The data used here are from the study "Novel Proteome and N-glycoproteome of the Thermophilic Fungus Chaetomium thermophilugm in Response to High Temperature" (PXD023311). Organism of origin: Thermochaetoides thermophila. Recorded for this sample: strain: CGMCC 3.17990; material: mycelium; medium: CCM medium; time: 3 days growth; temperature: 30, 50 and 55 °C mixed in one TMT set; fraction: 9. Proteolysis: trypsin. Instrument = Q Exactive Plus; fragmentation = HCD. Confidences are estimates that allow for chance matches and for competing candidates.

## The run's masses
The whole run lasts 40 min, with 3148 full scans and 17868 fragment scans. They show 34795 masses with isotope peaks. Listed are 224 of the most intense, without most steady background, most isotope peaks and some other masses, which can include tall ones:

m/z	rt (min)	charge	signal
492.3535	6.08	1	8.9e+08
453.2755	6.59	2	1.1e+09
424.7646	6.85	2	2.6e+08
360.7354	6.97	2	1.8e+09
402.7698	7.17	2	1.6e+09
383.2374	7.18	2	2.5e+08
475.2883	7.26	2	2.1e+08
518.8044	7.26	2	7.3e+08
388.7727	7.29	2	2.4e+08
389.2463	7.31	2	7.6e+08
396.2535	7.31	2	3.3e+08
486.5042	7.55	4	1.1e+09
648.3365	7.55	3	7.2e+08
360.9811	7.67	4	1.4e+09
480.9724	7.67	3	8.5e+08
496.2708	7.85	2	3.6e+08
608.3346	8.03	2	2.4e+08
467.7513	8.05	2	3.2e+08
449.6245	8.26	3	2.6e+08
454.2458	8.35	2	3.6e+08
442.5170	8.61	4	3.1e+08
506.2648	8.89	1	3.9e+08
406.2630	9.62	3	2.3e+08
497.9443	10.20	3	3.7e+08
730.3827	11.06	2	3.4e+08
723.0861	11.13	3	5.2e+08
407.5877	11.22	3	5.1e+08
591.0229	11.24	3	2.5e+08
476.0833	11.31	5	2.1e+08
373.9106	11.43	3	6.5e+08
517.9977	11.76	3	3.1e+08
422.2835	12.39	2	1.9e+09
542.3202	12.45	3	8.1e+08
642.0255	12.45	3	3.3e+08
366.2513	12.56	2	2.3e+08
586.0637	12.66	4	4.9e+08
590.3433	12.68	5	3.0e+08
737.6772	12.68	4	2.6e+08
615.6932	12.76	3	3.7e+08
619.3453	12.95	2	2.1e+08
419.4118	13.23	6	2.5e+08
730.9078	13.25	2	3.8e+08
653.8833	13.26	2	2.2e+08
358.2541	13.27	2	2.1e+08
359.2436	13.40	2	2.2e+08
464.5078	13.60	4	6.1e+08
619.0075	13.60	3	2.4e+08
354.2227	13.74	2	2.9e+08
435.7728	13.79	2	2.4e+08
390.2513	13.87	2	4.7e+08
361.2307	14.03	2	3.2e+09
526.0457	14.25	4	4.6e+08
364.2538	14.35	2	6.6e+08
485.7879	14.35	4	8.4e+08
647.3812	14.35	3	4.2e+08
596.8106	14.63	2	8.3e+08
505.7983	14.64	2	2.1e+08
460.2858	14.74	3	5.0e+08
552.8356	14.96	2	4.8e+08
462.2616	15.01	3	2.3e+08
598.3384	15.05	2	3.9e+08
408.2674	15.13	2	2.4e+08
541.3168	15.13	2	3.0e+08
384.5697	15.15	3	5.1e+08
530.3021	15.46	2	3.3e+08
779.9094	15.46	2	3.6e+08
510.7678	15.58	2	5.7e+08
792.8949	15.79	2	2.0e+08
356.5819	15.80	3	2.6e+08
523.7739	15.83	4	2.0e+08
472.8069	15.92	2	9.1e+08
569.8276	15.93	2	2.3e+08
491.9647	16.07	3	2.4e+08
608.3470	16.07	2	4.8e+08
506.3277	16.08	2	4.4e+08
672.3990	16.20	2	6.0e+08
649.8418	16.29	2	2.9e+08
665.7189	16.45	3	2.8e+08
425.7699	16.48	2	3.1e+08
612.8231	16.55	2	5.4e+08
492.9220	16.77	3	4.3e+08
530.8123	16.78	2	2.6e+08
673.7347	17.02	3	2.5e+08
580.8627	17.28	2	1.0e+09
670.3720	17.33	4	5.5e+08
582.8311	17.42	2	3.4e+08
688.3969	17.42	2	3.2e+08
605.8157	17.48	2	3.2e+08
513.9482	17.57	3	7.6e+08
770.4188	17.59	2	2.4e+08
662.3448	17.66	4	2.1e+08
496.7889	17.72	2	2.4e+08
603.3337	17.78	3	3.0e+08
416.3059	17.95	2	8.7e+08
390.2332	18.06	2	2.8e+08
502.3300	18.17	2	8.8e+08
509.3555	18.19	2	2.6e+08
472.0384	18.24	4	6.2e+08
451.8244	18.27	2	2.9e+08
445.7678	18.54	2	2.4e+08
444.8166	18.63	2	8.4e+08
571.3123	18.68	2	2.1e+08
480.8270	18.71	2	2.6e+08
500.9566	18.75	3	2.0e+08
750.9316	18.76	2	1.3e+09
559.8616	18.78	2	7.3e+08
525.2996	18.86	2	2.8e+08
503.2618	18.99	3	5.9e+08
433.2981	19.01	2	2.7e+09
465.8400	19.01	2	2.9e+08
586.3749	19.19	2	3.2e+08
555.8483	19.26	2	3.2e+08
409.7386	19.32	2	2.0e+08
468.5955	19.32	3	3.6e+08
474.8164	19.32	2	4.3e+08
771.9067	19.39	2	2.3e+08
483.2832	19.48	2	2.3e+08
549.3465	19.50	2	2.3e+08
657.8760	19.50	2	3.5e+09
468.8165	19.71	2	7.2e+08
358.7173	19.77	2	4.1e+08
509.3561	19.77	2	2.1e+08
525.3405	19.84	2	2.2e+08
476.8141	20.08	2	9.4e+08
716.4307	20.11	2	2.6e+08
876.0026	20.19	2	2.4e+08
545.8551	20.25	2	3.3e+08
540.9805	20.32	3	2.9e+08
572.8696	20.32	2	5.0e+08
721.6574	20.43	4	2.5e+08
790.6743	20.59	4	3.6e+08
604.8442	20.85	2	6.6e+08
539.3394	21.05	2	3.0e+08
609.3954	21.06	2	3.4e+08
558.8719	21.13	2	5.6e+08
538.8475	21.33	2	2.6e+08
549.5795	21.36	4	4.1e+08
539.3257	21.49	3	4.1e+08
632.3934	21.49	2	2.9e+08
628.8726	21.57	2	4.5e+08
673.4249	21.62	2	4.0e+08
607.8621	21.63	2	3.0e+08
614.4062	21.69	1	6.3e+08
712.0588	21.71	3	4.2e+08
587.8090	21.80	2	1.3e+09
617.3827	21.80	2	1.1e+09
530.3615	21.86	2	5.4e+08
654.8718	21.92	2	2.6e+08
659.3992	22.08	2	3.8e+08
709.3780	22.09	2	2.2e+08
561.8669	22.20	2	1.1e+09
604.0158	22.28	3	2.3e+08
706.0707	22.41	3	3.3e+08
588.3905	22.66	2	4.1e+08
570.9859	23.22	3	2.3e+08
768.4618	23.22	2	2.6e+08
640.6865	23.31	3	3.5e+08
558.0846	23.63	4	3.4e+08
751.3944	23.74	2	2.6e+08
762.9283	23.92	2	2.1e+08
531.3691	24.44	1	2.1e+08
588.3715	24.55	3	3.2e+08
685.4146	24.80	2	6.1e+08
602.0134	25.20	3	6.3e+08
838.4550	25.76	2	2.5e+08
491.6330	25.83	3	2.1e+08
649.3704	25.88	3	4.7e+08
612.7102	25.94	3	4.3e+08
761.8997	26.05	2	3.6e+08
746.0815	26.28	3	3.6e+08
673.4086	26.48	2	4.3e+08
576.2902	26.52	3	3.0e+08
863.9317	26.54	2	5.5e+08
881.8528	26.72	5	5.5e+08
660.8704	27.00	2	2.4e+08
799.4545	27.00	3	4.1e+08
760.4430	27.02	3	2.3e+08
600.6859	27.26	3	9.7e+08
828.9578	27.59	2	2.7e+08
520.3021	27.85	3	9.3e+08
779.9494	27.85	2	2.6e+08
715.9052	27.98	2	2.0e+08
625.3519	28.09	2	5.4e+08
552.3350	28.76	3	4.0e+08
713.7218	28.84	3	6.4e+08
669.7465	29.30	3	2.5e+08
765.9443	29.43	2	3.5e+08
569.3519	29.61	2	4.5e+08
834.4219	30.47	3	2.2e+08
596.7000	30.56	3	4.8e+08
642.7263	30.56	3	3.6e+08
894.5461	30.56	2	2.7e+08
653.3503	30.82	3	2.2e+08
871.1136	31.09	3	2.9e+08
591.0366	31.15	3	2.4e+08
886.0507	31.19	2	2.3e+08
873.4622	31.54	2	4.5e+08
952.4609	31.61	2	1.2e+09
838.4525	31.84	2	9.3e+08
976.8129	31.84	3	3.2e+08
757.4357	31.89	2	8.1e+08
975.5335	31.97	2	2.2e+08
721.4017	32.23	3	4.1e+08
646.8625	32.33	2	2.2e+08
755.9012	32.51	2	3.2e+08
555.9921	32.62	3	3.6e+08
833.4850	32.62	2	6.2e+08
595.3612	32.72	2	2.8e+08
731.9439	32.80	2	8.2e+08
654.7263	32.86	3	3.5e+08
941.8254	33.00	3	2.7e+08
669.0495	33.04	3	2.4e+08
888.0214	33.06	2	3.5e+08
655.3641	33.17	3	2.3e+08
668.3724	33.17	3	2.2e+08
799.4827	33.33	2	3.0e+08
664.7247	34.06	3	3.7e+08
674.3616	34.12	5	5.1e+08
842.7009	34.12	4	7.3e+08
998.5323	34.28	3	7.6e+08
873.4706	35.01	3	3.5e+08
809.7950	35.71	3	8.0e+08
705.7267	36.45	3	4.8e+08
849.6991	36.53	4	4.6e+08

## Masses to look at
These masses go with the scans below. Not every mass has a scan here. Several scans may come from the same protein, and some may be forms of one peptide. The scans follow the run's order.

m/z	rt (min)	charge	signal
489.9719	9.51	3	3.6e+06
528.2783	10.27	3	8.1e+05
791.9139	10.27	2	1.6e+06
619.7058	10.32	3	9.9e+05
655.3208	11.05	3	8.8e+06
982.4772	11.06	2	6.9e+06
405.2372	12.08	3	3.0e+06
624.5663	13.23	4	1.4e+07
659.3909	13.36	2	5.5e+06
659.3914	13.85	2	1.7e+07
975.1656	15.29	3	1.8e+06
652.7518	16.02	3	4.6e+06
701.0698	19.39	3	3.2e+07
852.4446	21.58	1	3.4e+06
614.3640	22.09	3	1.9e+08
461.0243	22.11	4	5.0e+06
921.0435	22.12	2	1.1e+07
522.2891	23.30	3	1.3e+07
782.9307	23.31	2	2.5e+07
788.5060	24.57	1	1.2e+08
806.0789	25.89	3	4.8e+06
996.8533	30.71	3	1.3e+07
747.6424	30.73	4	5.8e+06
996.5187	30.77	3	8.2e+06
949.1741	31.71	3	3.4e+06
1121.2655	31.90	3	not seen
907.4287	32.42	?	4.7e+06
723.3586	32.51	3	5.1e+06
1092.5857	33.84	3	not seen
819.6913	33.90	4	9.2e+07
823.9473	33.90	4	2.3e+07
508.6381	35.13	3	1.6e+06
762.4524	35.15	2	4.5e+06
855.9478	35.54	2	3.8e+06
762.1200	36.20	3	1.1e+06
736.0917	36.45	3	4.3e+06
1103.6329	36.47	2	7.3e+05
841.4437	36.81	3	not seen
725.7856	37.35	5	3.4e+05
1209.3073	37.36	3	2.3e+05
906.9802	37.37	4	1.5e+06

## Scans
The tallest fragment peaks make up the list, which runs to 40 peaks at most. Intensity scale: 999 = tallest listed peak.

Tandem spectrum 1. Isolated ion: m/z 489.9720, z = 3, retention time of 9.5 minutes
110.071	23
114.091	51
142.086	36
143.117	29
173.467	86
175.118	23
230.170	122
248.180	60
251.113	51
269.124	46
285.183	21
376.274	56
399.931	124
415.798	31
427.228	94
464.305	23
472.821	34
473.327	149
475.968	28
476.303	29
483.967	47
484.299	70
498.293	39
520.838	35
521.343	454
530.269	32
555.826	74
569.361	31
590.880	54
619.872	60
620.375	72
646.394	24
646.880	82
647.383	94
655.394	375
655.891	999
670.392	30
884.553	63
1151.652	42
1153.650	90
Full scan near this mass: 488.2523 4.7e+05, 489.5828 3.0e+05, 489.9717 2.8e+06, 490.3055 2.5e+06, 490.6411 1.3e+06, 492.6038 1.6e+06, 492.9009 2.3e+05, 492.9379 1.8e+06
Best match: [+42.0106]-VERPNK[+229.1629]PK[+229.1629], probability 0.99
Source protein: Glucose-6-phosphate 1-epimerase (CTHT_0058850, G0SCY8, Chaetomium thermophilum)
Annotation: 114.091 [a1], 142.086 [b1], 230.170 [cleaved tag], 376.274 [y1], 399.931 [y6^3], 415.798 [y3^2], 427.228 [b3], 464.305 [y4-NH3^2], 472.821 [y4^2], 473.327 [y2], 483.967 [prec-H2O^3], 484.299 [prec-NH3^3], 498.293 [b6^2], 521.343 [y5^2], 569.361 [internal-PNK[+229.1629]], 590.880 [y6-NH3^2]

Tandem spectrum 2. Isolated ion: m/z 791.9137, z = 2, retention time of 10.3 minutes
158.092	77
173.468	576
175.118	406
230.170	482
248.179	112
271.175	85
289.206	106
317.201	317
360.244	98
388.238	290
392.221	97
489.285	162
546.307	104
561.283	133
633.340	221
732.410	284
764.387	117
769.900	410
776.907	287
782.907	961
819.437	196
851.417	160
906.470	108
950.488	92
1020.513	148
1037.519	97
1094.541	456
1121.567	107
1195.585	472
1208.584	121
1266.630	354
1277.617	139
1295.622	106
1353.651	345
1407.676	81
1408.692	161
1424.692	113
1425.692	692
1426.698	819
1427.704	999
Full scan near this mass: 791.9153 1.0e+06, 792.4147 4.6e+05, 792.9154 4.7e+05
Best match: [+229.1629]-SATGSVSSNTSSLR, probability 0.99
Source protein: Putative rho guanyl-nucleotide exchange factor (CTHT_0036870, G0S7M6, Chaetomium thermophilum)
Annotation: 158.092 [y1-NH3], 175.118 [y1], 230.170 [cleaved tag], 271.175 [y2-NH3], 289.206 [a1], 317.201 [b1], 360.244 [a2], 388.238 [b2], 489.285 [b3], 546.307 [b4], 633.340 [b5], 732.410 [b6], 764.387 [y7], 782.907 [prec-H2O^2], 819.437 [b7], 851.417 [y8], 906.470 [b8], 950.488 [y9], 1020.513 [b9], 1037.519 [y10], 1094.541 [y11], 1121.567 [b10], 1195.585 [y12], 1208.584 [b11], 1266.630 [y13], 1277.617 [b12-H2O], 1295.622 [b12], 1408.692 [b13]

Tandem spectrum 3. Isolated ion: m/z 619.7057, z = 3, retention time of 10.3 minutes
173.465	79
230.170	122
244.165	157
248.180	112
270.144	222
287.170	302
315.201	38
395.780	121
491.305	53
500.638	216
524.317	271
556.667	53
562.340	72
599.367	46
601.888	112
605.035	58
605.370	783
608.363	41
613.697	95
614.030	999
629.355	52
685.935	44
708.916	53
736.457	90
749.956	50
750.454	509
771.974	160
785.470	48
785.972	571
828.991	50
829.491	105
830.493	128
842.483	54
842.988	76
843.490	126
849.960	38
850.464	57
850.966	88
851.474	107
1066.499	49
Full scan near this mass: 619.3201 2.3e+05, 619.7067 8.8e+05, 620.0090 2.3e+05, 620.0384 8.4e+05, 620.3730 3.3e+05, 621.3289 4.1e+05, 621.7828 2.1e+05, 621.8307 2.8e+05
Best match: not identified

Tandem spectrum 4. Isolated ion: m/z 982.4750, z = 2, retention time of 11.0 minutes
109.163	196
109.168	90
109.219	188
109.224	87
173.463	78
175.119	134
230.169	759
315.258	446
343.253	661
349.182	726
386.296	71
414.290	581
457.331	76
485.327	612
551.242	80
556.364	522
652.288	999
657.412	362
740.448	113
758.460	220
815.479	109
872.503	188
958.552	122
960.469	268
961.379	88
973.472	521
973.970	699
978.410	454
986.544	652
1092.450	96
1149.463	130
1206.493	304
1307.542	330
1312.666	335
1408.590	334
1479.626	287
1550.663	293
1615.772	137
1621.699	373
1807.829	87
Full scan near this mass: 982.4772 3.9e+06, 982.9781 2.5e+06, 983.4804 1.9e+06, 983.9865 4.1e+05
Best match: [+229.1629]-IAAATTGGNPNDTSN[+0.9840]SSR, probability 0.99
Source protein: 3-hydroxybutyryl-CoA dehydrogenase-like protein (CTHT_0029120, G0S824, Chaetomium thermophilum)
Annotation: 175.119 [y1], 230.169 [cleaved tag], 315.258 [a1], 343.253 [b1], 349.182 [y3], 386.296 [a2], 414.290 [b2], 457.331 [a3], 485.327 [b3], 551.242 [y5], 556.364 [b4], 652.288 [y6], 657.412 [b5], 740.448 [b6-H2O], 758.460 [b6], 815.479 [b7], 872.503 [b8], 958.552 [a9], 961.379 [y9-NH3], 973.472 [prec-H2O^2], 973.970 [prec-NH3^2], 978.410 [y9], 986.544 [b9], 1092.450 [y10], 1149.463 [y11], 1206.493 [y12], 1307.542 [y13], 1312.666 [b12], 1408.590 [y14], 1479.626 [y15], 1550.663 [y16], 1615.772 [b15], 1621.699 [y17]

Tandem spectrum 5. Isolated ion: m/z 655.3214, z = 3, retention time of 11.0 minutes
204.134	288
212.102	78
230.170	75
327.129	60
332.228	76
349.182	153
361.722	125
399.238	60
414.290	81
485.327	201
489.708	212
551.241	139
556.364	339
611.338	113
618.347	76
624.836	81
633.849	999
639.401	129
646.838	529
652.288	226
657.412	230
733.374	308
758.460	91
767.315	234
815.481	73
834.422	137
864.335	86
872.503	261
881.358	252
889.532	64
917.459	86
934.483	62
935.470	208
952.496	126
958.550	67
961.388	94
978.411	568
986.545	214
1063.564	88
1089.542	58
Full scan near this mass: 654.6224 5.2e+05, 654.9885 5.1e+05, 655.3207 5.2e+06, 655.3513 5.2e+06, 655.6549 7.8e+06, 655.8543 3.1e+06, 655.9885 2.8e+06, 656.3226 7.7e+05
Same neutral mass as scan 4, at another charge and at about the same time. The peaks in common include that scan's b6, b7, b8, b9, y3, y5, y6 and y9.
Best match: [+229.1629]-IAAATTGGNPNDTSN[+0.9840]SSR, probability 0.98
Source protein: 3-hydroxybutyryl-CoA dehydrogenase-like protein (CTHT_0029120, G0S824, Chaetomium thermophilum)
Annotation: 212.102 [internal-NP], 230.170 [cleaved tag], 327.129 [internal-PND], 349.182 [y3], 414.290 [b2], 485.327 [b3], 489.708 [y9^2], 551.241 [y5], 556.364 [b4], 639.401 [b5-H2O], 652.288 [y6], 657.412 [b5], 758.460 [b6], 767.315 [y7], 815.481 [b7], 864.335 [y8-NH3], 872.503 [b8], 881.358 [y8], 958.550 [a9], 961.388 [y9-NH3], 978.411 [y9], 986.545 [b9]

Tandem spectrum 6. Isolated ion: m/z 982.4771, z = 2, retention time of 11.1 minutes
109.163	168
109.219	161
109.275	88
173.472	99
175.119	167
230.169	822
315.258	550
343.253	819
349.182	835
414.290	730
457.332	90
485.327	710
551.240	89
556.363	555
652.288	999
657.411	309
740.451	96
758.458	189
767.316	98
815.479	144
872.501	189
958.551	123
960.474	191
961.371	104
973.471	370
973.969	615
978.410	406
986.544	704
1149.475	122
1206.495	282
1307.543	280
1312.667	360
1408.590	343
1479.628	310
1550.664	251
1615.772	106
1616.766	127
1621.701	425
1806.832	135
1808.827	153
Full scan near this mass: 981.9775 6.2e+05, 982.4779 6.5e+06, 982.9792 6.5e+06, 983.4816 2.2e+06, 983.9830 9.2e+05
The same neutral mass as scan 5, at another charge and at about the same time. The peaks in common include scan 5's b7, b8, b9, y3, y5, y6, y7 and y9.
Best match: [+229.1629]-IAAATTGGNPNDTSN[+0.9840]SSR, probability 0.99
Source protein: 3-hydroxybutyryl-CoA dehydrogenase-like protein (CTHT_0029120, G0S824, Chaetomium thermophilum)
Annotation: 175.119 [y1], 230.169 [cleaved tag], 315.258 [a1], 343.253 [b1], 349.182 [y3], 414.290 [b2], 457.332 [a3], 485.327 [b3], 551.240 [y5], 556.363 [b4], 652.288 [y6], 657.411 [b5], 740.451 [b6-H2O], 758.458 [b6], 767.316 [y7], 815.479 [b7], 872.501 [b8], 958.551 [a9], 973.471 [prec-H2O^2], 973.969 [prec-NH3^2], 978.410 [y9], 986.544 [b9], 1149.475 [y11], 1206.495 [y12], 1307.543 [y13], 1312.667 [b12], 1408.590 [y14], 1479.628 [y15], 1550.664 [y16], 1615.772 [b15], 1616.766 [b15 isotope], 1621.701 [y17]

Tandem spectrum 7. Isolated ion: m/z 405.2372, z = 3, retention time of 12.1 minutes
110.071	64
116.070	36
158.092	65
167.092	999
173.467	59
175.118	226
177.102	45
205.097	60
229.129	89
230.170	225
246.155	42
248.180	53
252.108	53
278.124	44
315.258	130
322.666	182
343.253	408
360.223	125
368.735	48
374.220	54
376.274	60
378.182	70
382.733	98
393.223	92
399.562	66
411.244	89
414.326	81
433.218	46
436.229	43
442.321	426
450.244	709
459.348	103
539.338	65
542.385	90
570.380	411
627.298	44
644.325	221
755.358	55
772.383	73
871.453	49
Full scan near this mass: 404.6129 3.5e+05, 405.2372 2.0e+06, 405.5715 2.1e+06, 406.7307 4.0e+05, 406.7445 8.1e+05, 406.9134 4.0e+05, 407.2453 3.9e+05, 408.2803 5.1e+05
Best match: [+229.1629]-LVQH[+57.0215]GFAR, probability 0.90
Source protein: Glucose-6-phosphate 1-epimerase (CTHT_0058850, G0SCY8, Chaetomium thermophilum)
Annotation: 110.071 [imm. H], 158.092 [y1-NH3], 175.118 [y1], 177.102 [internal-GF-CO], 205.097 [internal-GF], 229.129 [y2-NH3], 230.170 [cleaved tag], 246.155 [y2], 252.108 [internal-H[+57.0215]G], 315.258 [a1], 322.666 [y5^2], 343.253 [b1], 374.220 [b4-NH3^2], 378.182 [y6-NH3^2], 382.733 [b4^2], 393.223 [y3], 399.562 [prec-NH3^3], 411.244 [b5^2], 414.326 [a2], 433.218 [y4-NH3], 436.229 [y7^2], 442.321 [b2], 450.244 [y4], 542.385 [a3], 570.380 [b3], 627.298 [y5-NH3], 644.325 [y5], 755.358 [y6-NH3], 772.383 [y6], 871.453 [y7]

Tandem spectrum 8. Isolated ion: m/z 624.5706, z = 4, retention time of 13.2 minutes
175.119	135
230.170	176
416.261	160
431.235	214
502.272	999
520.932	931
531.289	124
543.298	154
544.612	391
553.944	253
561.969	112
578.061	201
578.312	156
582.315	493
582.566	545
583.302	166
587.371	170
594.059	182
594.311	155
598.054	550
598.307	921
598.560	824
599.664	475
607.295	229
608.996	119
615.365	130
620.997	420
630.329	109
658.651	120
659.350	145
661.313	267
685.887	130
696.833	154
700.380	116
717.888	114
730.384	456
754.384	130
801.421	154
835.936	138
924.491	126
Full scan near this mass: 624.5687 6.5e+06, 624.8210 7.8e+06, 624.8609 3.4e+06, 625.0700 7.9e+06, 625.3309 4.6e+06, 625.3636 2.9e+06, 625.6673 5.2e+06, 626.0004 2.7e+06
Best match: [+229.1629]-M[+15.9949]TEINNK[+229.1629]EEME[+57.0215]LAQAGR, probability 0.30; [+229.1629]-M[+15.9949]TEINNK[+229.1629]EEM[+57.0215]ELAQAGR, probability 0.05; something else, probability 0.65
Source protein: AB hydrolase-1 domain-containing protein (CTHT_0024670, G0S5L4, Chaetomium thermophilum), if the peptide is right
Annotation (best match): 175.119 [y1], 230.170 [cleaved tag], 431.235 [y4], 502.272 [y5], 543.298 [b3-CH4SO], 607.295 [b3], 630.329 [y14^3], 717.888 [b8^2], 801.421 [y7]

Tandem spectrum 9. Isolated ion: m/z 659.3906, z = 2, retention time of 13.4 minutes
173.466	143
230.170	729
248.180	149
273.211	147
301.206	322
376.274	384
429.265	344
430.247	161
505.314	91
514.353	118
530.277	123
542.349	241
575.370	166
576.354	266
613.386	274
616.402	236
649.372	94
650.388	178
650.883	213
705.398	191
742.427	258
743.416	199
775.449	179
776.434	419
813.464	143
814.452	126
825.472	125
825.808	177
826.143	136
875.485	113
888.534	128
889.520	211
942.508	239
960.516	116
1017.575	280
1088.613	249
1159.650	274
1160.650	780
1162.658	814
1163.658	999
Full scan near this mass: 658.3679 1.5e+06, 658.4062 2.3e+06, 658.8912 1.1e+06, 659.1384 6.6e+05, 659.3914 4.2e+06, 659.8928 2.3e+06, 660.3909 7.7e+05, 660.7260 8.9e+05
Best match: [+229.1629]-EALAQAEK[+229.1629], probability 0.65; [+229.1629]-AELAQAEK[+229.1629], probability 0.30
Source protein: Post-SET domain-containing protein (CTHT_0005460, G0RY53, Chaetomium thermophilum), if the peptide is right
Annotation (best match): 230.170 [cleaved tag], 376.274 [y1], 430.247 [b2], 505.314 [y2], 576.354 [y3], 650.388 [prec-H2O^2], 650.883 [prec-NH3^2], 742.427 [b5], 775.449 [y5], 813.464 [b6], 888.534 [y6], 942.508 [b7]

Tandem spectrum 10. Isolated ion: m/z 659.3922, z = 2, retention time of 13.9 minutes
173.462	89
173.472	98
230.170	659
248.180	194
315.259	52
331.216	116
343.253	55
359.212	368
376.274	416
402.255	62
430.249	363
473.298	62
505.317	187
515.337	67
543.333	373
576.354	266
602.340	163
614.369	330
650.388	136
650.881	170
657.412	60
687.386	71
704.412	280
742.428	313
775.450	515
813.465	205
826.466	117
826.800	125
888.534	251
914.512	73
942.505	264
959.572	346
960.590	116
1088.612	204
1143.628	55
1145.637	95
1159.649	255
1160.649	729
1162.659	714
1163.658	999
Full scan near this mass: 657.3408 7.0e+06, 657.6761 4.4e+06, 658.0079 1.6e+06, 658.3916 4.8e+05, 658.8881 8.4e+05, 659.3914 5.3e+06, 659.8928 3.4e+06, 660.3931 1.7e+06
Best match: [+229.1629]-EALAQAEK[+229.1629], probability 0.99
Source protein: Post-SET domain-containing protein (CTHT_0005460, G0RY53, Chaetomium thermophilum)
Annotation: 230.170 [cleaved tag], 331.216 [a1], 359.212 [b1], 376.274 [y1], 402.255 [a2], 430.249 [b2], 505.317 [y2], 515.337 [a3], 543.333 [b3], 576.354 [y3], 614.369 [b4], 650.388 [prec-H2O^2], 650.881 [prec-NH3^2], 687.386 [y4-NH3], 704.412 [y4], 742.428 [b5], 775.450 [y5], 813.465 [b6], 888.534 [y6], 914.512 [a7], 942.505 [b7], 959.572 [y7]

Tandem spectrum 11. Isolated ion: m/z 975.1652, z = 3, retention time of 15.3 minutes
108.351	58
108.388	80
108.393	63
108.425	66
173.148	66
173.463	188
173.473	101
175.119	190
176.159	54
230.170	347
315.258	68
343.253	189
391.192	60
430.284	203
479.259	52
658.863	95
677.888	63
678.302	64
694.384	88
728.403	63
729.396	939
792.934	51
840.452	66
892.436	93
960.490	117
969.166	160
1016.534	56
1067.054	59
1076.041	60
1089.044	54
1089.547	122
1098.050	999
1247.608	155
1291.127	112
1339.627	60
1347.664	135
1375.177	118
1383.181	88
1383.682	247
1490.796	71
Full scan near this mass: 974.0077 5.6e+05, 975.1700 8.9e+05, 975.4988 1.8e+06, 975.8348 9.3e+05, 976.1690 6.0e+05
Best match: unidentified

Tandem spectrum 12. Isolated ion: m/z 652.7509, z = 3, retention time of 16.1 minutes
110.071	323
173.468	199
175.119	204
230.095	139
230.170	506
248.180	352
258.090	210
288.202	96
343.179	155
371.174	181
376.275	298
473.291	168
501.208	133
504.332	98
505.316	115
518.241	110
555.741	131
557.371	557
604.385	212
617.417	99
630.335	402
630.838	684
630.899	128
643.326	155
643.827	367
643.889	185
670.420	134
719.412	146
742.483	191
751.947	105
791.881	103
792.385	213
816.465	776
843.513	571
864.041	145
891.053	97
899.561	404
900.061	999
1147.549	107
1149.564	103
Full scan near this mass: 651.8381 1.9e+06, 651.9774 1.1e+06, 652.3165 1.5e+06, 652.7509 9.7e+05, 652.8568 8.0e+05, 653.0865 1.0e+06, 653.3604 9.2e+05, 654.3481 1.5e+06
Best match: [+229.1629]-KDVALK[+229.1629]PELAGK[+229.1629], probability 0.55; K[+229.1629]DVALK[+229.1629]PELAGK[+229.1629], probability 0.20; something else, probability 0.25
Source protein: AB hydrolase-1 domain-containing protein (CTHT_0024670, G0S5L4, Chaetomium thermophilum), if the peptide is right
Annotation (best match): 230.170 [cleaved tag], 376.275 [y1], 473.291 [b2], 504.332 [y3], 557.371 [b6^2], 617.417 [y4], 670.420 [b8^2], 742.483 [y10^2], 843.513 [y6]

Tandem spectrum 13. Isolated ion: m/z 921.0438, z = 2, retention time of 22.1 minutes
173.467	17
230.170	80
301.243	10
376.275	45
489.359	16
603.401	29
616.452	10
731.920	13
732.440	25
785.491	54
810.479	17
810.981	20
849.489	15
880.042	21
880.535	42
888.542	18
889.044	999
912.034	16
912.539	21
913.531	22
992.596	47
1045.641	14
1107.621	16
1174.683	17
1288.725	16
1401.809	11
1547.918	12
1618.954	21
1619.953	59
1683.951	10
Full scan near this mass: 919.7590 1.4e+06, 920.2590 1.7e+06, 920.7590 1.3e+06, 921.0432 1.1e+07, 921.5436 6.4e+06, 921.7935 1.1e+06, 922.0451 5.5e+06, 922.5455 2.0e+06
Best match: [+229.1629]-M[+15.9949]K[+229.1629]DFIENLK[+229.1629], probability 0.90
Source protein: AB hydrolase-1 domain-containing protein (CTHT_0024670, G0S5L4, Chaetomium thermophilum)
Annotation: 230.170 [cleaved tag], 376.275 [y1], 489.359 [y2], 603.401 [y3], 732.440 [y4], 785.491 [b3-CH4SO], 849.489 [b3], 889.044 [prec-CH4SO^2], 912.034 [prec-H2O^2], 912.539 [prec-H2O^2 isotope], 992.596 [y6], 1045.641 [b5-CH4SO], 1107.621 [y7], 1174.683 [b6-CH4SO], 1288.725 [b7-CH4SO], 1401.809 [b8-CH4SO]

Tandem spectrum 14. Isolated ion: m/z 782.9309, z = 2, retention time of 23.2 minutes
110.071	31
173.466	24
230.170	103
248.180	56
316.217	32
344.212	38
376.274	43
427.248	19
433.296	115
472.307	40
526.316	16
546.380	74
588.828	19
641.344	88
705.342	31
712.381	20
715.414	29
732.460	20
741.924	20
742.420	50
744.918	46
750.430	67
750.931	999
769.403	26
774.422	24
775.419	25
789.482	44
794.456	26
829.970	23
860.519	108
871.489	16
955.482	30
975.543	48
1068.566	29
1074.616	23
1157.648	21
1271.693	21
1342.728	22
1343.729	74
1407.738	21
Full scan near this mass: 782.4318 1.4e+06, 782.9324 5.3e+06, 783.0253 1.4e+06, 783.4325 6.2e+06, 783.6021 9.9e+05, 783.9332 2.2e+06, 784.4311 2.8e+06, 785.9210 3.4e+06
Best match: [+229.1629]-NM[+15.9949]VDAGWLGK[+229.1629], probability 0.99
Source protein: 3-hydroxybutyryl-CoA dehydrogenase-like protein (CTHT_0029120, G0S824, Chaetomium thermophilum)
Annotation: 230.170 [cleaved tag], 316.217 [a1], 344.212 [b1], 376.274 [y1], 427.248 [b2-CH4SO], 433.296 [y2], 526.316 [b3-CH4SO], 546.380 [y3], 641.344 [b4-CH4SO], 705.342 [b4], 712.381 [b5-CH4SO], 732.460 [y4], 750.931 [prec-CH4SO^2], 769.403 [b6-CH4SO], 774.422 [prec-NH3^2], 789.482 [y5], 860.519 [y6], 955.482 [b7-CH4SO], 975.543 [y7], 1068.566 [b8-CH4SO], 1074.616 [y8], 1157.648 [y9-CH4SO]

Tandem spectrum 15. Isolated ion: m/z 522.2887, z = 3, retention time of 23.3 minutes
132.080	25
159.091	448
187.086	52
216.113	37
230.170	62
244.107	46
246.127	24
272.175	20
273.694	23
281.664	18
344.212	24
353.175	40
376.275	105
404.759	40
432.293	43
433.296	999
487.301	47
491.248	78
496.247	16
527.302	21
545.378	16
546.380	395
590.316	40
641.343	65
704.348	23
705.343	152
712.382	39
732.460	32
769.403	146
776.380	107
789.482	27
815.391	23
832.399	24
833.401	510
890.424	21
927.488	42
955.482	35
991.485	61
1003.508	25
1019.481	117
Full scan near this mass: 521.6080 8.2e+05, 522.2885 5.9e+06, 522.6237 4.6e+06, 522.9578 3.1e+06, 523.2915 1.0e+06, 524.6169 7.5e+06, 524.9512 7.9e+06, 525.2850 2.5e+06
The same neutral mass as scan 14, at another charge and at about the same time. Shared peaks include that scan's b1, b4, y1, y2, y3, y4 and y5.
Best match: [+229.1629]-NM[+15.9949]VDAGWLGK[+229.1629], probability 0.99
Source protein: 3-hydroxybutyryl-CoA dehydrogenase-like protein (CTHT_0029120, G0S824, Chaetomium thermophilum)
Annotation: 159.091 [imm. W], 216.113 [internal-GW-CO], 230.170 [cleaved tag], 244.107 [internal-GW], 273.694 [y3^2], 344.212 [b1], 376.275 [y1], 433.296 [y2], 491.248 [b2], 546.380 [y3], 590.316 [b3], 641.343 [b4-CH4SO], 705.343 [b4], 712.382 [b5-CH4SO], 732.460 [y4], 769.403 [b6-CH4SO], 776.380 [b5], 789.482 [y5], 815.391 [b6-H2O], 833.401 [b6], 955.482 [b7-CH4SO], 991.485 [a7], 1019.481 [b7]

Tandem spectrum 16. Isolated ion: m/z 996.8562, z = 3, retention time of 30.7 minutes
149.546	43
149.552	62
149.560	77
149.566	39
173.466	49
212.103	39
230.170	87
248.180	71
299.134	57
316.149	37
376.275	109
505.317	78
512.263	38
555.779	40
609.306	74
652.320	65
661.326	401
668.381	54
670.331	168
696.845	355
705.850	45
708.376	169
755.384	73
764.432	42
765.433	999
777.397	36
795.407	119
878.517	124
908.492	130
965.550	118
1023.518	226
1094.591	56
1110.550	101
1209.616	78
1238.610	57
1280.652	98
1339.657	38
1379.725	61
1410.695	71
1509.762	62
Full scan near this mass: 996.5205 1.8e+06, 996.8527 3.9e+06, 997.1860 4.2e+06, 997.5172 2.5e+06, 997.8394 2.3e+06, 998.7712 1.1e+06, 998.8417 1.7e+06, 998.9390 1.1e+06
Best match: [+229.1629]-SYEVSLDSQTAVVVADESLPYEK[+229.1629] via the M+1 peak, probability 0.99
Source protein: Putative homeostasis protein (CTHT_0001810, G0RZ60, Chaetomium thermophilum)
Annotation: 230.170 [cleaved tag], 316.149 [internal-EVS], 376.275 [y1], 505.317 [y2], 609.306 [b3], 668.381 [y3], 708.376 [b4], 765.433 [y4], 777.397 [b5-H2O], 795.407 [b5], 878.517 [y5], 908.492 [b6], 965.550 [y6], 1023.518 [b7], 1094.591 [y7], 1110.550 [b8], 1209.616 [y8], 1238.610 [b9], 1280.652 [y9], 1339.657 [b10], 1379.725 [y10], 1410.695 [b11], 1509.762 [b12]

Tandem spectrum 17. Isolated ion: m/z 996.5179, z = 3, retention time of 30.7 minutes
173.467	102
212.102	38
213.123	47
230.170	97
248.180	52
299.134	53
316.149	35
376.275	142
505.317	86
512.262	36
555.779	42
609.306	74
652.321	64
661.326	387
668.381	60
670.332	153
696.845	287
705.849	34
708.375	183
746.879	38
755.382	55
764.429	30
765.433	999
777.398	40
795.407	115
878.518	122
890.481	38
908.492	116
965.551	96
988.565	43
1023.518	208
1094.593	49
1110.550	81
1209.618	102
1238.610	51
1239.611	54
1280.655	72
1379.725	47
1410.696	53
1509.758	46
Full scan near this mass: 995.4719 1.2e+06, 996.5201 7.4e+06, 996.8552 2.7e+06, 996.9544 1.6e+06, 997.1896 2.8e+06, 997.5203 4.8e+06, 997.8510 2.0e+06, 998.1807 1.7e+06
Best match: [+229.1629]-SYEVSLDSQTAVVVADESLPYEK[+229.1629], probability 0.99
Source protein: Putative homeostasis protein (CTHT_0001810, G0RZ60, Chaetomium thermophilum)
Annotation: 230.170 [cleaved tag], 316.149 [internal-EVS], 376.275 [y1], 505.317 [y2], 609.306 [b3], 668.381 [y3], 708.375 [b4], 765.433 [y4], 777.398 [b5-H2O], 795.407 [b5], 878.518 [y5], 890.481 [b6-H2O], 908.492 [b6], 965.551 [y6], 1023.518 [b7], 1094.593 [y7], 1110.550 [b8], 1209.618 [y8], 1238.610 [b9], 1239.611 [b9 isotope], 1280.655 [y9], 1379.725 [y10], 1410.696 [b11], 1509.758 [b12]

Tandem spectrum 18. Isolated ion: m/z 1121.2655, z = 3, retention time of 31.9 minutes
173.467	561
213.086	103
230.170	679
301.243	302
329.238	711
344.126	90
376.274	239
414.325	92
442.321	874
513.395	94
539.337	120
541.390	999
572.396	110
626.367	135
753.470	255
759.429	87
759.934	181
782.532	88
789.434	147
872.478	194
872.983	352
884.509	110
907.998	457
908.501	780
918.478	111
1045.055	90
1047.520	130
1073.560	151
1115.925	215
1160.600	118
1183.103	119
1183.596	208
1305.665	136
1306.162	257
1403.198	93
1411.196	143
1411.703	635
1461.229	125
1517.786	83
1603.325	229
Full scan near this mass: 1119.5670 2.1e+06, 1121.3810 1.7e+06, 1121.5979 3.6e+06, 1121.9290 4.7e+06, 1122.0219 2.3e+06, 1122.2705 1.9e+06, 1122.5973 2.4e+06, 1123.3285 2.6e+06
Best match: [+229.1629]-VIVPDMLGYGGTDAPEK[+229.1629]LEEYSYK[+229.1629], probability 0.99
Source protein: AB hydrolase-1 domain-containing protein (CTHT_0024670, G0S5L4, Chaetomium thermophilum)
Annotation: 213.086 [internal-PD], 230.170 [cleaved tag], 301.243 [a1], 329.238 [b1], 344.126 [internal-PDM], 376.274 [y1], 414.325 [a2], 442.321 [b2], 513.395 [a3], 539.337 [y2], 541.390 [b3], 626.367 [y3], 753.470 [b5], 759.429 [y8^2], 789.434 [y4], 872.478 [y10^2], 872.983 [y10^2 isotope], 884.509 [b6], 907.998 [y11^2], 908.501 [y11^2 isotope], 918.478 [y5], 1047.520 [y6], 1160.600 [y7], 1183.103 [y17^2], 1183.596 [y17^2 isotope], 1411.196 [y21^2]

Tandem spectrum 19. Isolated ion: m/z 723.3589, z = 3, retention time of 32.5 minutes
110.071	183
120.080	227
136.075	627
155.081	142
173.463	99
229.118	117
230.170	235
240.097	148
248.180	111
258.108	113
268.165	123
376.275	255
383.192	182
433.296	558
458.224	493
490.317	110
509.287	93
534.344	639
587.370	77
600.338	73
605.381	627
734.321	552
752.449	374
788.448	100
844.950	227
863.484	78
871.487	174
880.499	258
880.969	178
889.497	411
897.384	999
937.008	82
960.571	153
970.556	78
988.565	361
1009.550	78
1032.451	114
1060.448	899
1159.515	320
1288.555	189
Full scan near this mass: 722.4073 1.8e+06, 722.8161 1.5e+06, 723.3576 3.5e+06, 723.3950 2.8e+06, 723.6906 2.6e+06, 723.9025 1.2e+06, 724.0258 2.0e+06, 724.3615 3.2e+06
Best match: [+229.1629]-EEMDYYVEQFATGK[+229.1629], probability 0.99
Source protein: AB hydrolase-1 domain-containing protein (CTHT_0024670, G0S5L4, Chaetomium thermophilum)
Annotation: 120.080 [imm. F], 136.075 [imm. Y], 229.118 [internal-VE], 230.170 [cleaved tag], 240.097 [internal-EQ-H2O], 258.108 [internal-EQ], 376.275 [y1], 433.296 [y2], 534.344 [y3], 587.370 [y4-H2O], 605.381 [y4], 734.321 [b4], 752.449 [y5], 863.484 [y6-NH3], 880.499 [y6], 897.384 [b5], 1009.550 [y7], 1032.451 [a6], 1060.448 [b6], 1159.515 [b7], 1288.555 [b8]

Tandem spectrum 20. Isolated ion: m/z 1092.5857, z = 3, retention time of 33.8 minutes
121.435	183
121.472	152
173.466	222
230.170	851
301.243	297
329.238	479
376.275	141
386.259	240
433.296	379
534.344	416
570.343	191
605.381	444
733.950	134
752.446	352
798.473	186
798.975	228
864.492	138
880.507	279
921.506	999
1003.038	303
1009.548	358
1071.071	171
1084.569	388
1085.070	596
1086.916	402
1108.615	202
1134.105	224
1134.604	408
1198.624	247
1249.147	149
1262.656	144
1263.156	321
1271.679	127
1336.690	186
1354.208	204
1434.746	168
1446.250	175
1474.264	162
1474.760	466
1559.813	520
Relative to scan 19, this peptide measures about 1107.68 Da heavier. Shared peaks include scan 19's y1, y2, y3, y4, y5, y6 and y7.
Best match: [+229.1629]-VGPSPLLSK[+229.1629]EEMDYYVEQFATGK[+229.1629], probability 0.99
Source protein: AB hydrolase-1 domain-containing protein (CTHT_0024670, G0S5L4, Chaetomium thermophilum)
Annotation: 230.170 [cleaved tag], 301.243 [a1], 329.238 [b1], 376.275 [y1], 386.259 [b2], 433.296 [y2], 534.344 [y3], 570.343 [b4], 605.381 [y4], 733.950 [b10^2], 752.446 [y5], 798.473 [b11^2], 798.975 [b11^2 isotope], 880.507 [y6], 921.506 [b13^2], 1003.038 [b14^2], 1009.548 [y7], 1084.569 [b15^2], 1085.070 [b15^2 isotope], 1086.916 [prec-NH3^3], 1108.615 [y8], 1134.105 [b16^2], 1134.604 [b16^2 isotope], 1198.624 [b17^2], 1262.656 [b18^2], 1263.156 [b18^2 isotope], 1271.679 [y9], 1434.746 [y10], 1474.264 [y22^2], 1474.760 [y22^2 isotope]

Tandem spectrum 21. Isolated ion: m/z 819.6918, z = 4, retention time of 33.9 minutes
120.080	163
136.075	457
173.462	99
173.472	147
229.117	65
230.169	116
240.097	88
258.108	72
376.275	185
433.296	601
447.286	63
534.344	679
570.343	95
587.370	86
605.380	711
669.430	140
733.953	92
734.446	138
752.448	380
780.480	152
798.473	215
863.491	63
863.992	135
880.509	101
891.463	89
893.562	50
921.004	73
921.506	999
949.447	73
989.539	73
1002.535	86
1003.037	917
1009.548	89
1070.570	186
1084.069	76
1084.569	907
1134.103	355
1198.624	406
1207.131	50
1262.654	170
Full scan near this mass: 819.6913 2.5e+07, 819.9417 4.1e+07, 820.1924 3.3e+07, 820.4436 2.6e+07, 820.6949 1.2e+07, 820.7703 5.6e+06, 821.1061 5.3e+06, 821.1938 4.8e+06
The same neutral mass as scan 20, in a different charge state and at about the same time. Shared peaks include scan 20's b18^2, y1, y2, y3, y4, y5, y6 and y7.
Best match: [+229.1629]-VGPSPLLSK[+229.1629]EEMDYYVEQFATGK[+229.1629], probability 0.99
Source protein: AB hydrolase-1 domain-containing protein (CTHT_0024670, G0S5L4, Chaetomium thermophilum)
Annotation: 120.080 [imm. F], 136.075 [imm. Y], 229.117 [internal-VE], 230.169 [cleaved tag], 240.097 [internal-EQ-H2O], 258.108 [internal-EQ], 376.275 [y1], 433.296 [y2], 534.344 [y3], 570.343 [b4], 587.370 [y4-H2O], 605.380 [y4], 669.430 [b9^2], 733.953 [b10^2], 752.448 [y5], 780.480 [b6], 798.473 [b11^2], 863.992 [b12^2], 880.509 [y6], 893.562 [b7], 921.506 [b13^2], 1003.037 [b14^2], 1009.548 [y7], 1084.569 [b15^2], 1134.103 [b16^2], 1198.624 [b17^2], 1262.654 [b18^2]

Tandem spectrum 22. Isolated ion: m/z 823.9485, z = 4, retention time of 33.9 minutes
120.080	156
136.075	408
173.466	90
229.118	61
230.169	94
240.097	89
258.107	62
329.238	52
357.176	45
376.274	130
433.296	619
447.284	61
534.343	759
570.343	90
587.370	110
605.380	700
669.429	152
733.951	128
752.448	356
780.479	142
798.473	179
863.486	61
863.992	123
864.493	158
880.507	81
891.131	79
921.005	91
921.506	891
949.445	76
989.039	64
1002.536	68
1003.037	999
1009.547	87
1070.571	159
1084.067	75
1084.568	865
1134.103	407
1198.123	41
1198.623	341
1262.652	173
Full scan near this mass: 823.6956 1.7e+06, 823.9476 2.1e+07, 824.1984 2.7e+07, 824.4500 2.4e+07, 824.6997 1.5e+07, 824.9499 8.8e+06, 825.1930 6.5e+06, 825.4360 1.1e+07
Best match: [+229.1629]-VGPSPLLSK[+229.1629]EEM[+15.9949]DYYVEQFATGK[+229.1629] via the M+1 peak, probability 0.90
Source protein: AB hydrolase-1 domain-containing protein (CTHT_0024670, G0S5L4, Chaetomium thermophilum)
Annotation: 120.080 [imm. F], 136.075 [imm. Y], 229.118 [internal-VE], 230.169 [cleaved tag], 240.097 [internal-EQ-H2O], 258.107 [internal-EQ], 329.238 [b1], 357.176 [internal-VEQ], 376.274 [y1], 433.296 [y2], 534.343 [y3], 570.343 [b4], 587.370 [y4-H2O], 605.380 [y4], 669.429 [b9^2], 733.951 [b10^2], 752.448 [y5], 780.479 [b6], 798.473 [b11^2], 863.486 [y6-NH3], 864.493 [y6-NH3 isotope], 880.507 [y6], 1009.547 [y7]

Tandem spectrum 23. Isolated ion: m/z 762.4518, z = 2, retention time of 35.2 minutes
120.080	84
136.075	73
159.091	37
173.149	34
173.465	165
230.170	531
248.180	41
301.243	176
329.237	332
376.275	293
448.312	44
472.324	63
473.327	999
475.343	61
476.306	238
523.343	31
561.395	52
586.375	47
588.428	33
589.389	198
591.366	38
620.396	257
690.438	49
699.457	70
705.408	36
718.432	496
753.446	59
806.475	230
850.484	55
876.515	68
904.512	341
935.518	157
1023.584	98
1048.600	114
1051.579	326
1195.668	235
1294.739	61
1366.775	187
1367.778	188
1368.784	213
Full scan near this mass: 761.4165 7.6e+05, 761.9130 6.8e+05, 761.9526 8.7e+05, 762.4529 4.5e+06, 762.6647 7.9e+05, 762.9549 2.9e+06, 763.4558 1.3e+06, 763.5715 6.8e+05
Best match: [+229.1629]-VFLEWFPK[+229.1629], probability 0.99
Source protein: Putative rho guanyl-nucleotide exchange factor (CTHT_0036870, G0S7M6, Chaetomium thermophilum)
Annotation: 120.080 [imm. F], 159.091 [imm. W], 230.170 [cleaved tag], 301.243 [a1], 329.237 [b1], 376.275 [y1], 448.312 [a2], 473.327 [y2], 476.306 [b2], 561.395 [a3], 589.389 [b3], 620.396 [y3], 690.438 [a4], 718.432 [b4], 753.446 [prec-H2O^2], 806.475 [y4], 876.515 [a5], 904.512 [b5], 935.518 [y5], 1023.584 [a6], 1048.600 [y6], 1051.579 [b6], 1195.668 [y7]

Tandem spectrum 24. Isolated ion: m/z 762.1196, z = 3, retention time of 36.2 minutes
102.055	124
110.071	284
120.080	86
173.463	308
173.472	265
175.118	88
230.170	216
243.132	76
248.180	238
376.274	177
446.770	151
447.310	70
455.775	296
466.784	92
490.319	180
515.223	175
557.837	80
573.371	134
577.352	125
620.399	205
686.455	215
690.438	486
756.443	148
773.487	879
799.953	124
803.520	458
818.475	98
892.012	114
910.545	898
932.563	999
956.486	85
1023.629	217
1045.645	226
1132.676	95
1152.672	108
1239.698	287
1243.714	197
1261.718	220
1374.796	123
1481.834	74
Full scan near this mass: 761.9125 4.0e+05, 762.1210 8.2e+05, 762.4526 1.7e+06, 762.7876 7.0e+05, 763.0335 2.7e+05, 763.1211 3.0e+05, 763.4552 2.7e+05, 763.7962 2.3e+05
Best match: [+229.1629]-FISLLEISEIHSLALLTR, probability 0.99
Source protein: Nucleoporin NUP188 (NUP188, G0SFH5, Chaetomium thermophilum)
Annotation: 102.055 [imm. E], 110.071 [imm. H], 120.080 [imm. F], 175.118 [y1], 230.170 [cleaved tag], 243.132 [internal-LE], 446.770 [y8-H2O^2], 455.775 [y8^2], 490.319 [b2], 573.371 [y5], 577.352 [b3], 686.455 [y6], 690.438 [b4], 756.443 [b11^2], 773.487 [y7], 799.953 [b12^2], 803.520 [b5], 892.012 [b14^2], 910.545 [y8], 932.563 [b6], 1023.629 [y9], 1045.645 [b7], 1132.676 [b8], 1152.672 [y10], 1239.698 [y11], 1243.714 [b9-H2O], 1261.718 [b9], 1374.796 [b10], 1481.834 [y13]

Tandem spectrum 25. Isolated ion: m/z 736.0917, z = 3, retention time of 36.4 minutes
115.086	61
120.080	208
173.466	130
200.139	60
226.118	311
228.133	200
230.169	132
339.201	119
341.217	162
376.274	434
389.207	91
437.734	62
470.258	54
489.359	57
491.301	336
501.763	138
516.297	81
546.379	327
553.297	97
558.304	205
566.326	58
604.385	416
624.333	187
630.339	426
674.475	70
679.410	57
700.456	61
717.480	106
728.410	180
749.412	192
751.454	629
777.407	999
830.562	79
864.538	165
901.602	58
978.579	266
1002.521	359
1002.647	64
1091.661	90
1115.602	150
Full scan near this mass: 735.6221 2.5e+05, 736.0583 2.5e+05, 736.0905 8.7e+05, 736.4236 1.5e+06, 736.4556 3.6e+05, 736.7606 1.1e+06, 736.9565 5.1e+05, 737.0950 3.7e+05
Best match: [+229.1629]-ASQNFPQLLNLFLDK[+229.1629], probability 0.99
Source protein: Putative rho guanyl-nucleotide exchange factor (CTHT_0036870, G0S7M6, Chaetomium thermophilum)
Annotation: 120.080 [imm. F], 200.139 [internal-LN-CO], 226.118 [internal-PQ], 228.133 [internal-LN], 230.169 [cleaved tag], 339.201 [internal-PQL], 341.217 [internal-LLN], 376.274 [y1], 491.301 [y2], 516.297 [b3], 566.326 [internal-PQLLN], 604.385 [y3], 630.339 [b4], 679.410 [internal-PQLLNL], 749.412 [a5], 751.454 [y4], 777.407 [b5], 864.538 [y5], 978.579 [y6], 1002.521 [b7], 1091.661 [y7], 1115.602 [b8]

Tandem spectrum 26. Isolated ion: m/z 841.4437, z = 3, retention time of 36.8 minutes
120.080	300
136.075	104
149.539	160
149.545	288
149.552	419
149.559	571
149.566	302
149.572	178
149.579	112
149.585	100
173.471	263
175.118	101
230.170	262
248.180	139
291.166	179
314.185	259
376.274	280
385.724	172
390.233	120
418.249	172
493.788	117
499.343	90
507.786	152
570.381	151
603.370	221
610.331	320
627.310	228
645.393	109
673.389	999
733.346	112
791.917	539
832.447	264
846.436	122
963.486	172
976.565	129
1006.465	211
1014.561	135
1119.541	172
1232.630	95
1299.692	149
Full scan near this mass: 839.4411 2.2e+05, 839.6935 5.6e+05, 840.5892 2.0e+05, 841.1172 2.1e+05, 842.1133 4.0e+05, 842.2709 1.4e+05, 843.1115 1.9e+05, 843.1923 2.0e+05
Best match: [+229.1629]-ILM[+15.9949]PYINEAIIC[+57.0215]LETGVGDR, probability 0.90
Source protein: 3-hydroxybutyryl-CoA dehydrogenase-like protein (CTHT_0029120, G0S824, Chaetomium thermophilum)
Annotation: 136.075 [imm. Y], 175.118 [y1], 230.170 [cleaved tag], 603.370 [b3], 733.346 [y7], 846.436 [y8], 976.565 [b6], 1006.465 [y9], 1119.541 [y10], 1232.630 [y11]

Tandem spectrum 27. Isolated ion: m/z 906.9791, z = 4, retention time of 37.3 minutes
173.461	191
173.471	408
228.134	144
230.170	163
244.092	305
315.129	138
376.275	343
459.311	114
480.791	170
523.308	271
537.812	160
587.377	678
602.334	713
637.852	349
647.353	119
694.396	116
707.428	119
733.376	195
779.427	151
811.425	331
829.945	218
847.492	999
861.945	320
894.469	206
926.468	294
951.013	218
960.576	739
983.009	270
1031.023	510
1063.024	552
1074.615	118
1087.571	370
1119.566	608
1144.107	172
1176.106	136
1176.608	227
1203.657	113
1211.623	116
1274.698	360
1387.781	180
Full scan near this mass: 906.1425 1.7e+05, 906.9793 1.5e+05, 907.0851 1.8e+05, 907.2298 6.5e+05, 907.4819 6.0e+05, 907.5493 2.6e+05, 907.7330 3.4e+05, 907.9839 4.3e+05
Best match: [+229.1629]-ILMPYINEAIIC[+57.0215]LETGVGDRDSIDAIM[+15.9949]K[+229.1629], probability 0.99
Source protein: 3-hydroxybutyryl-CoA dehydrogenase-like protein (CTHT_0029120, G0S824, Chaetomium thermophilum)
Annotation: 228.134 [internal-IN], 230.170 [cleaved tag], 244.092 [internal-NE], 315.129 [internal-NEA], 376.275 [y1], 459.311 [y2-CH4SO], 523.308 [y2], 587.377 [b3], 647.353 [y9^2], 707.428 [y4], 733.376 [y11^2], 779.427 [y13-CH4SO^2], 811.425 [y13^2], 829.945 [y14-CH4SO^2], 847.492 [b5], 861.945 [y14^2], 894.469 [y15-CH4SO^2], 926.468 [y15^2], 951.013 [y16-CH4SO^2], 960.576 [b6], 983.009 [y16^2], 1031.023 [y17-CH4SO^2], 1063.024 [y17^2], 1074.615 [b7], 1087.571 [y18-CH4SO^2], 1119.566 [y18^2], 1144.107 [y19-CH4SO^2], 1176.106 [y19^2], 1176.608 [y19^2 isotope], 1203.657 [b8], 1211.623 [y20^2], 1274.698 [b9], 1387.781 [b10]

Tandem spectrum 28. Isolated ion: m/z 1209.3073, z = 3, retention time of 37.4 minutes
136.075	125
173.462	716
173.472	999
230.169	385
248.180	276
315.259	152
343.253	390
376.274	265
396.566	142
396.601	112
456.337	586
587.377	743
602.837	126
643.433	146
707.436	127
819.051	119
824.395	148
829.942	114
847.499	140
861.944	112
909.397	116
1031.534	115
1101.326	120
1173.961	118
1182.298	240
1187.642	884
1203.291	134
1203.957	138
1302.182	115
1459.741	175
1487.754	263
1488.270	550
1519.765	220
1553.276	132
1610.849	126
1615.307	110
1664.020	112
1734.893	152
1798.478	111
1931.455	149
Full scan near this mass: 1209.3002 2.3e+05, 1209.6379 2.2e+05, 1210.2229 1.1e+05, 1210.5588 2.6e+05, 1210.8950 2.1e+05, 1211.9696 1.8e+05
Best match: [+229.1629]-ILMPYINEAIIC[+57.0215]LETGVGDRDSIDAIM[+15.9949]K[+229.1629] via the M+1 peak, probability 0.90
Source protein: 3-hydroxybutyryl-CoA dehydrogenase-like protein (CTHT_0029120, G0S824, Chaetomium thermophilum)
Annotation: 136.075 [imm. Y], 230.169 [cleaved tag], 315.259 [a1], 343.253 [b1], 376.274 [y1], 456.337 [b2], 587.377 [b3], 643.433 [y4-CH4SO], 707.436 [y4], 829.942 [y14-CH4SO^2], 847.499 [b5], 861.944 [y14^2], 1187.642 [prec-CH4SO^3], 1203.291 [prec-NH3^3], 1302.182 [b21^2], 1459.741 [b24^2], 1519.765 [y25^2]

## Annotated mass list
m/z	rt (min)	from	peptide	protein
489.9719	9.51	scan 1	[+42.0106]-VERPNK[+229.1629]PK[+229.1629]	Glucose-6-phosphate 1-epimerase (G0SCY8)
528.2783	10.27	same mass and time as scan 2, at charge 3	[+229.1629]-SATGSVSSNTSSLR	Putative rho guanyl-nucleotide exchange factor (G0S7M6)
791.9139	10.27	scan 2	[+229.1629]-SATGSVSSNTSSLR	Putative rho guanyl-nucleotide exchange factor (G0S7M6)
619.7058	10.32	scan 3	not assigned	-
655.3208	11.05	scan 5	[+229.1629]-IAAATTGGNPNDTSN[+0.9840]SSR	3-hydroxybutyryl-CoA dehydrogenase-like protein (G0S824)
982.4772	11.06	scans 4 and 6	[+229.1629]-IAAATTGGNPNDTSN[+0.9840]SSR	3-hydroxybutyryl-CoA dehydrogenase-like protein (G0S824)
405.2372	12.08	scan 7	[+229.1629]-LVQH[+57.0215]GFAR	Glucose-6-phosphate 1-epimerase (G0SCY8)
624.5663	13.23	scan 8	[+229.1629]-M[+15.9949]TEINNK[+229.1629]EEME[+57.0215]LAQAGR (only a guess)	AB hydrolase-1 domain-containing protein (G0S5L4), if the peptide is right
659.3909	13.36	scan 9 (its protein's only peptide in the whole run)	[+229.1629]-EALAQAEK[+229.1629] (uncertain)	Post-SET domain-containing protein (G0RY53), if the peptide is right (rests on one peptide)
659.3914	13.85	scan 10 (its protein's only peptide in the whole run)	[+229.1629]-EALAQAEK[+229.1629]	Post-SET domain-containing protein (G0RY53) (rests on one peptide)
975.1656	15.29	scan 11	not assigned	-
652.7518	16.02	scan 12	[+229.1629]-KDVALK[+229.1629]PELAGK[+229.1629] (uncertain)	AB hydrolase-1 domain-containing protein (G0S5L4), if the peptide is right
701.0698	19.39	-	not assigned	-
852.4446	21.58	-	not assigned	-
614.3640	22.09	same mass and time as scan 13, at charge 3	[+229.1629]-M[+15.9949]K[+229.1629]DFIENLK[+229.1629]	AB hydrolase-1 domain-containing protein (G0S5L4)
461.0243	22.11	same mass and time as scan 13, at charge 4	[+229.1629]-M[+15.9949]K[+229.1629]DFIENLK[+229.1629]	AB hydrolase-1 domain-containing protein (G0S5L4)
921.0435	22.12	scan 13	[+229.1629]-M[+15.9949]K[+229.1629]DFIENLK[+229.1629]	AB hydrolase-1 domain-containing protein (G0S5L4)
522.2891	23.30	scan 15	[+229.1629]-NM[+15.9949]VDAGWLGK[+229.1629]	3-hydroxybutyryl-CoA dehydrogenase-like protein (G0S824)
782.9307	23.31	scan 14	[+229.1629]-NM[+15.9949]VDAGWLGK[+229.1629]	3-hydroxybutyryl-CoA dehydrogenase-like protein (G0S824)
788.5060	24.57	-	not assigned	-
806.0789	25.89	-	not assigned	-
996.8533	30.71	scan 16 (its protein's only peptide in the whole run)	[+229.1629]-SYEVSLDSQTAVVVADESLPYEK[+229.1629] via the M+1 peak	Putative homeostasis protein (G0RZ60) (rests on one peptide)
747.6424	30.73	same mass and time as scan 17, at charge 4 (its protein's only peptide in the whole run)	[+229.1629]-SYEVSLDSQTAVVVADESLPYEK[+229.1629]	Putative homeostasis protein (G0RZ60) (rests on one peptide)
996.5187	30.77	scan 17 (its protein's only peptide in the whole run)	[+229.1629]-SYEVSLDSQTAVVVADESLPYEK[+229.1629]	Putative homeostasis protein (G0RZ60) (rests on one peptide)
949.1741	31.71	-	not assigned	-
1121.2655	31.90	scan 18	[+229.1629]-VIVPDMLGYGGTDAPEK[+229.1629]LEEYSYK[+229.1629]	AB hydrolase-1 domain-containing protein (G0S5L4)
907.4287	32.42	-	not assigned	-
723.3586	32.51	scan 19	[+229.1629]-EEMDYYVEQFATGK[+229.1629]	AB hydrolase-1 domain-containing protein (G0S5L4)
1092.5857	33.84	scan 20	[+229.1629]-VGPSPLLSK[+229.1629]EEMDYYVEQFATGK[+229.1629]	AB hydrolase-1 domain-containing protein (G0S5L4)
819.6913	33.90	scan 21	[+229.1629]-VGPSPLLSK[+229.1629]EEMDYYVEQFATGK[+229.1629]	AB hydrolase-1 domain-containing protein (G0S5L4)
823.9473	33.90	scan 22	[+229.1629]-VGPSPLLSK[+229.1629]EEM[+15.9949]DYYVEQFATGK[+229.1629] via the M+1 peak	AB hydrolase-1 domain-containing protein (G0S5L4)
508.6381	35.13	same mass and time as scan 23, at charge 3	[+229.1629]-VFLEWFPK[+229.1629]	Putative rho guanyl-nucleotide exchange factor (G0S7M6)
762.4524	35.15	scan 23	[+229.1629]-VFLEWFPK[+229.1629]	Putative rho guanyl-nucleotide exchange factor (G0S7M6)
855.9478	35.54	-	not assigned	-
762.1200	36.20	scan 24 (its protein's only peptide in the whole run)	[+229.1629]-FISLLEISEIHSLALLTR	NUP188 (rests on one peptide)
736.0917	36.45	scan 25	[+229.1629]-ASQNFPQLLNLFLDK[+229.1629]	Putative rho guanyl-nucleotide exchange factor (G0S7M6)
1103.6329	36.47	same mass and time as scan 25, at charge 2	[+229.1629]-ASQNFPQLLNLFLDK[+229.1629]	Putative rho guanyl-nucleotide exchange factor (G0S7M6)
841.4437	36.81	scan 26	[+229.1629]-ILM[+15.9949]PYINEAIIC[+57.0215]LETGVGDR	3-hydroxybutyryl-CoA dehydrogenase-like protein (G0S824)
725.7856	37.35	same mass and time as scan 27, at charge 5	[+229.1629]-ILMPYINEAIIC[+57.0215]LETGVGDRDSIDAIM[+15.9949]K[+229.1629]	3-hydroxybutyryl-CoA dehydrogenase-like protein (G0S824)
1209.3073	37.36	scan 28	[+229.1629]-ILMPYINEAIIC[+57.0215]LETGVGDRDSIDAIM[+15.9949]K[+229.1629] via the M+1 peak	3-hydroxybutyryl-CoA dehydrogenase-like protein (G0S824)
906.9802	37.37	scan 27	[+229.1629]-ILMPYINEAIIC[+57.0215]LETGVGDRDSIDAIM[+15.9949]K[+229.1629]	3-hydroxybutyryl-CoA dehydrogenase-like protein (G0S824)

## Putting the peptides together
- Scans 1 and 7: 2 peptides of Glucose-6-phosphate 1-epimerase (CTHT_0058850, G0SCY8, Chaetomium thermophilum). These scans cover residues 2-9 and 102-109 of its 335 residues.
- Scans 2, 23 and 25: 3 peptides of Putative rho guanyl-nucleotide exchange factor (CTHT_0036870, G0S7M6, Chaetomium thermophilum). These scans cover residues 362-369, 380-394 and 1076-1089 of its 1508 residues.
- Scans 4, 5, 6, 14, 15, 26, 27 and 28: 4 peptides of 3-hydroxybutyryl-CoA dehydrogenase-like protein (CTHT_0029120, G0S824, Chaetomium thermophilum). These scans cover residues 153-170, 227-254 and 299-308 of its 318 residues.
- Scans 13, 18, 19, 20, 21 and 22: 4 peptides of AB hydrolase-1 domain-containing protein (CTHT_0024670, G0S5L4, Chaetomium thermophilum). These scans cover residues 135-158, 304-326 and 380-388 of its 428 residues. Scans 8 and 12 may belong here too.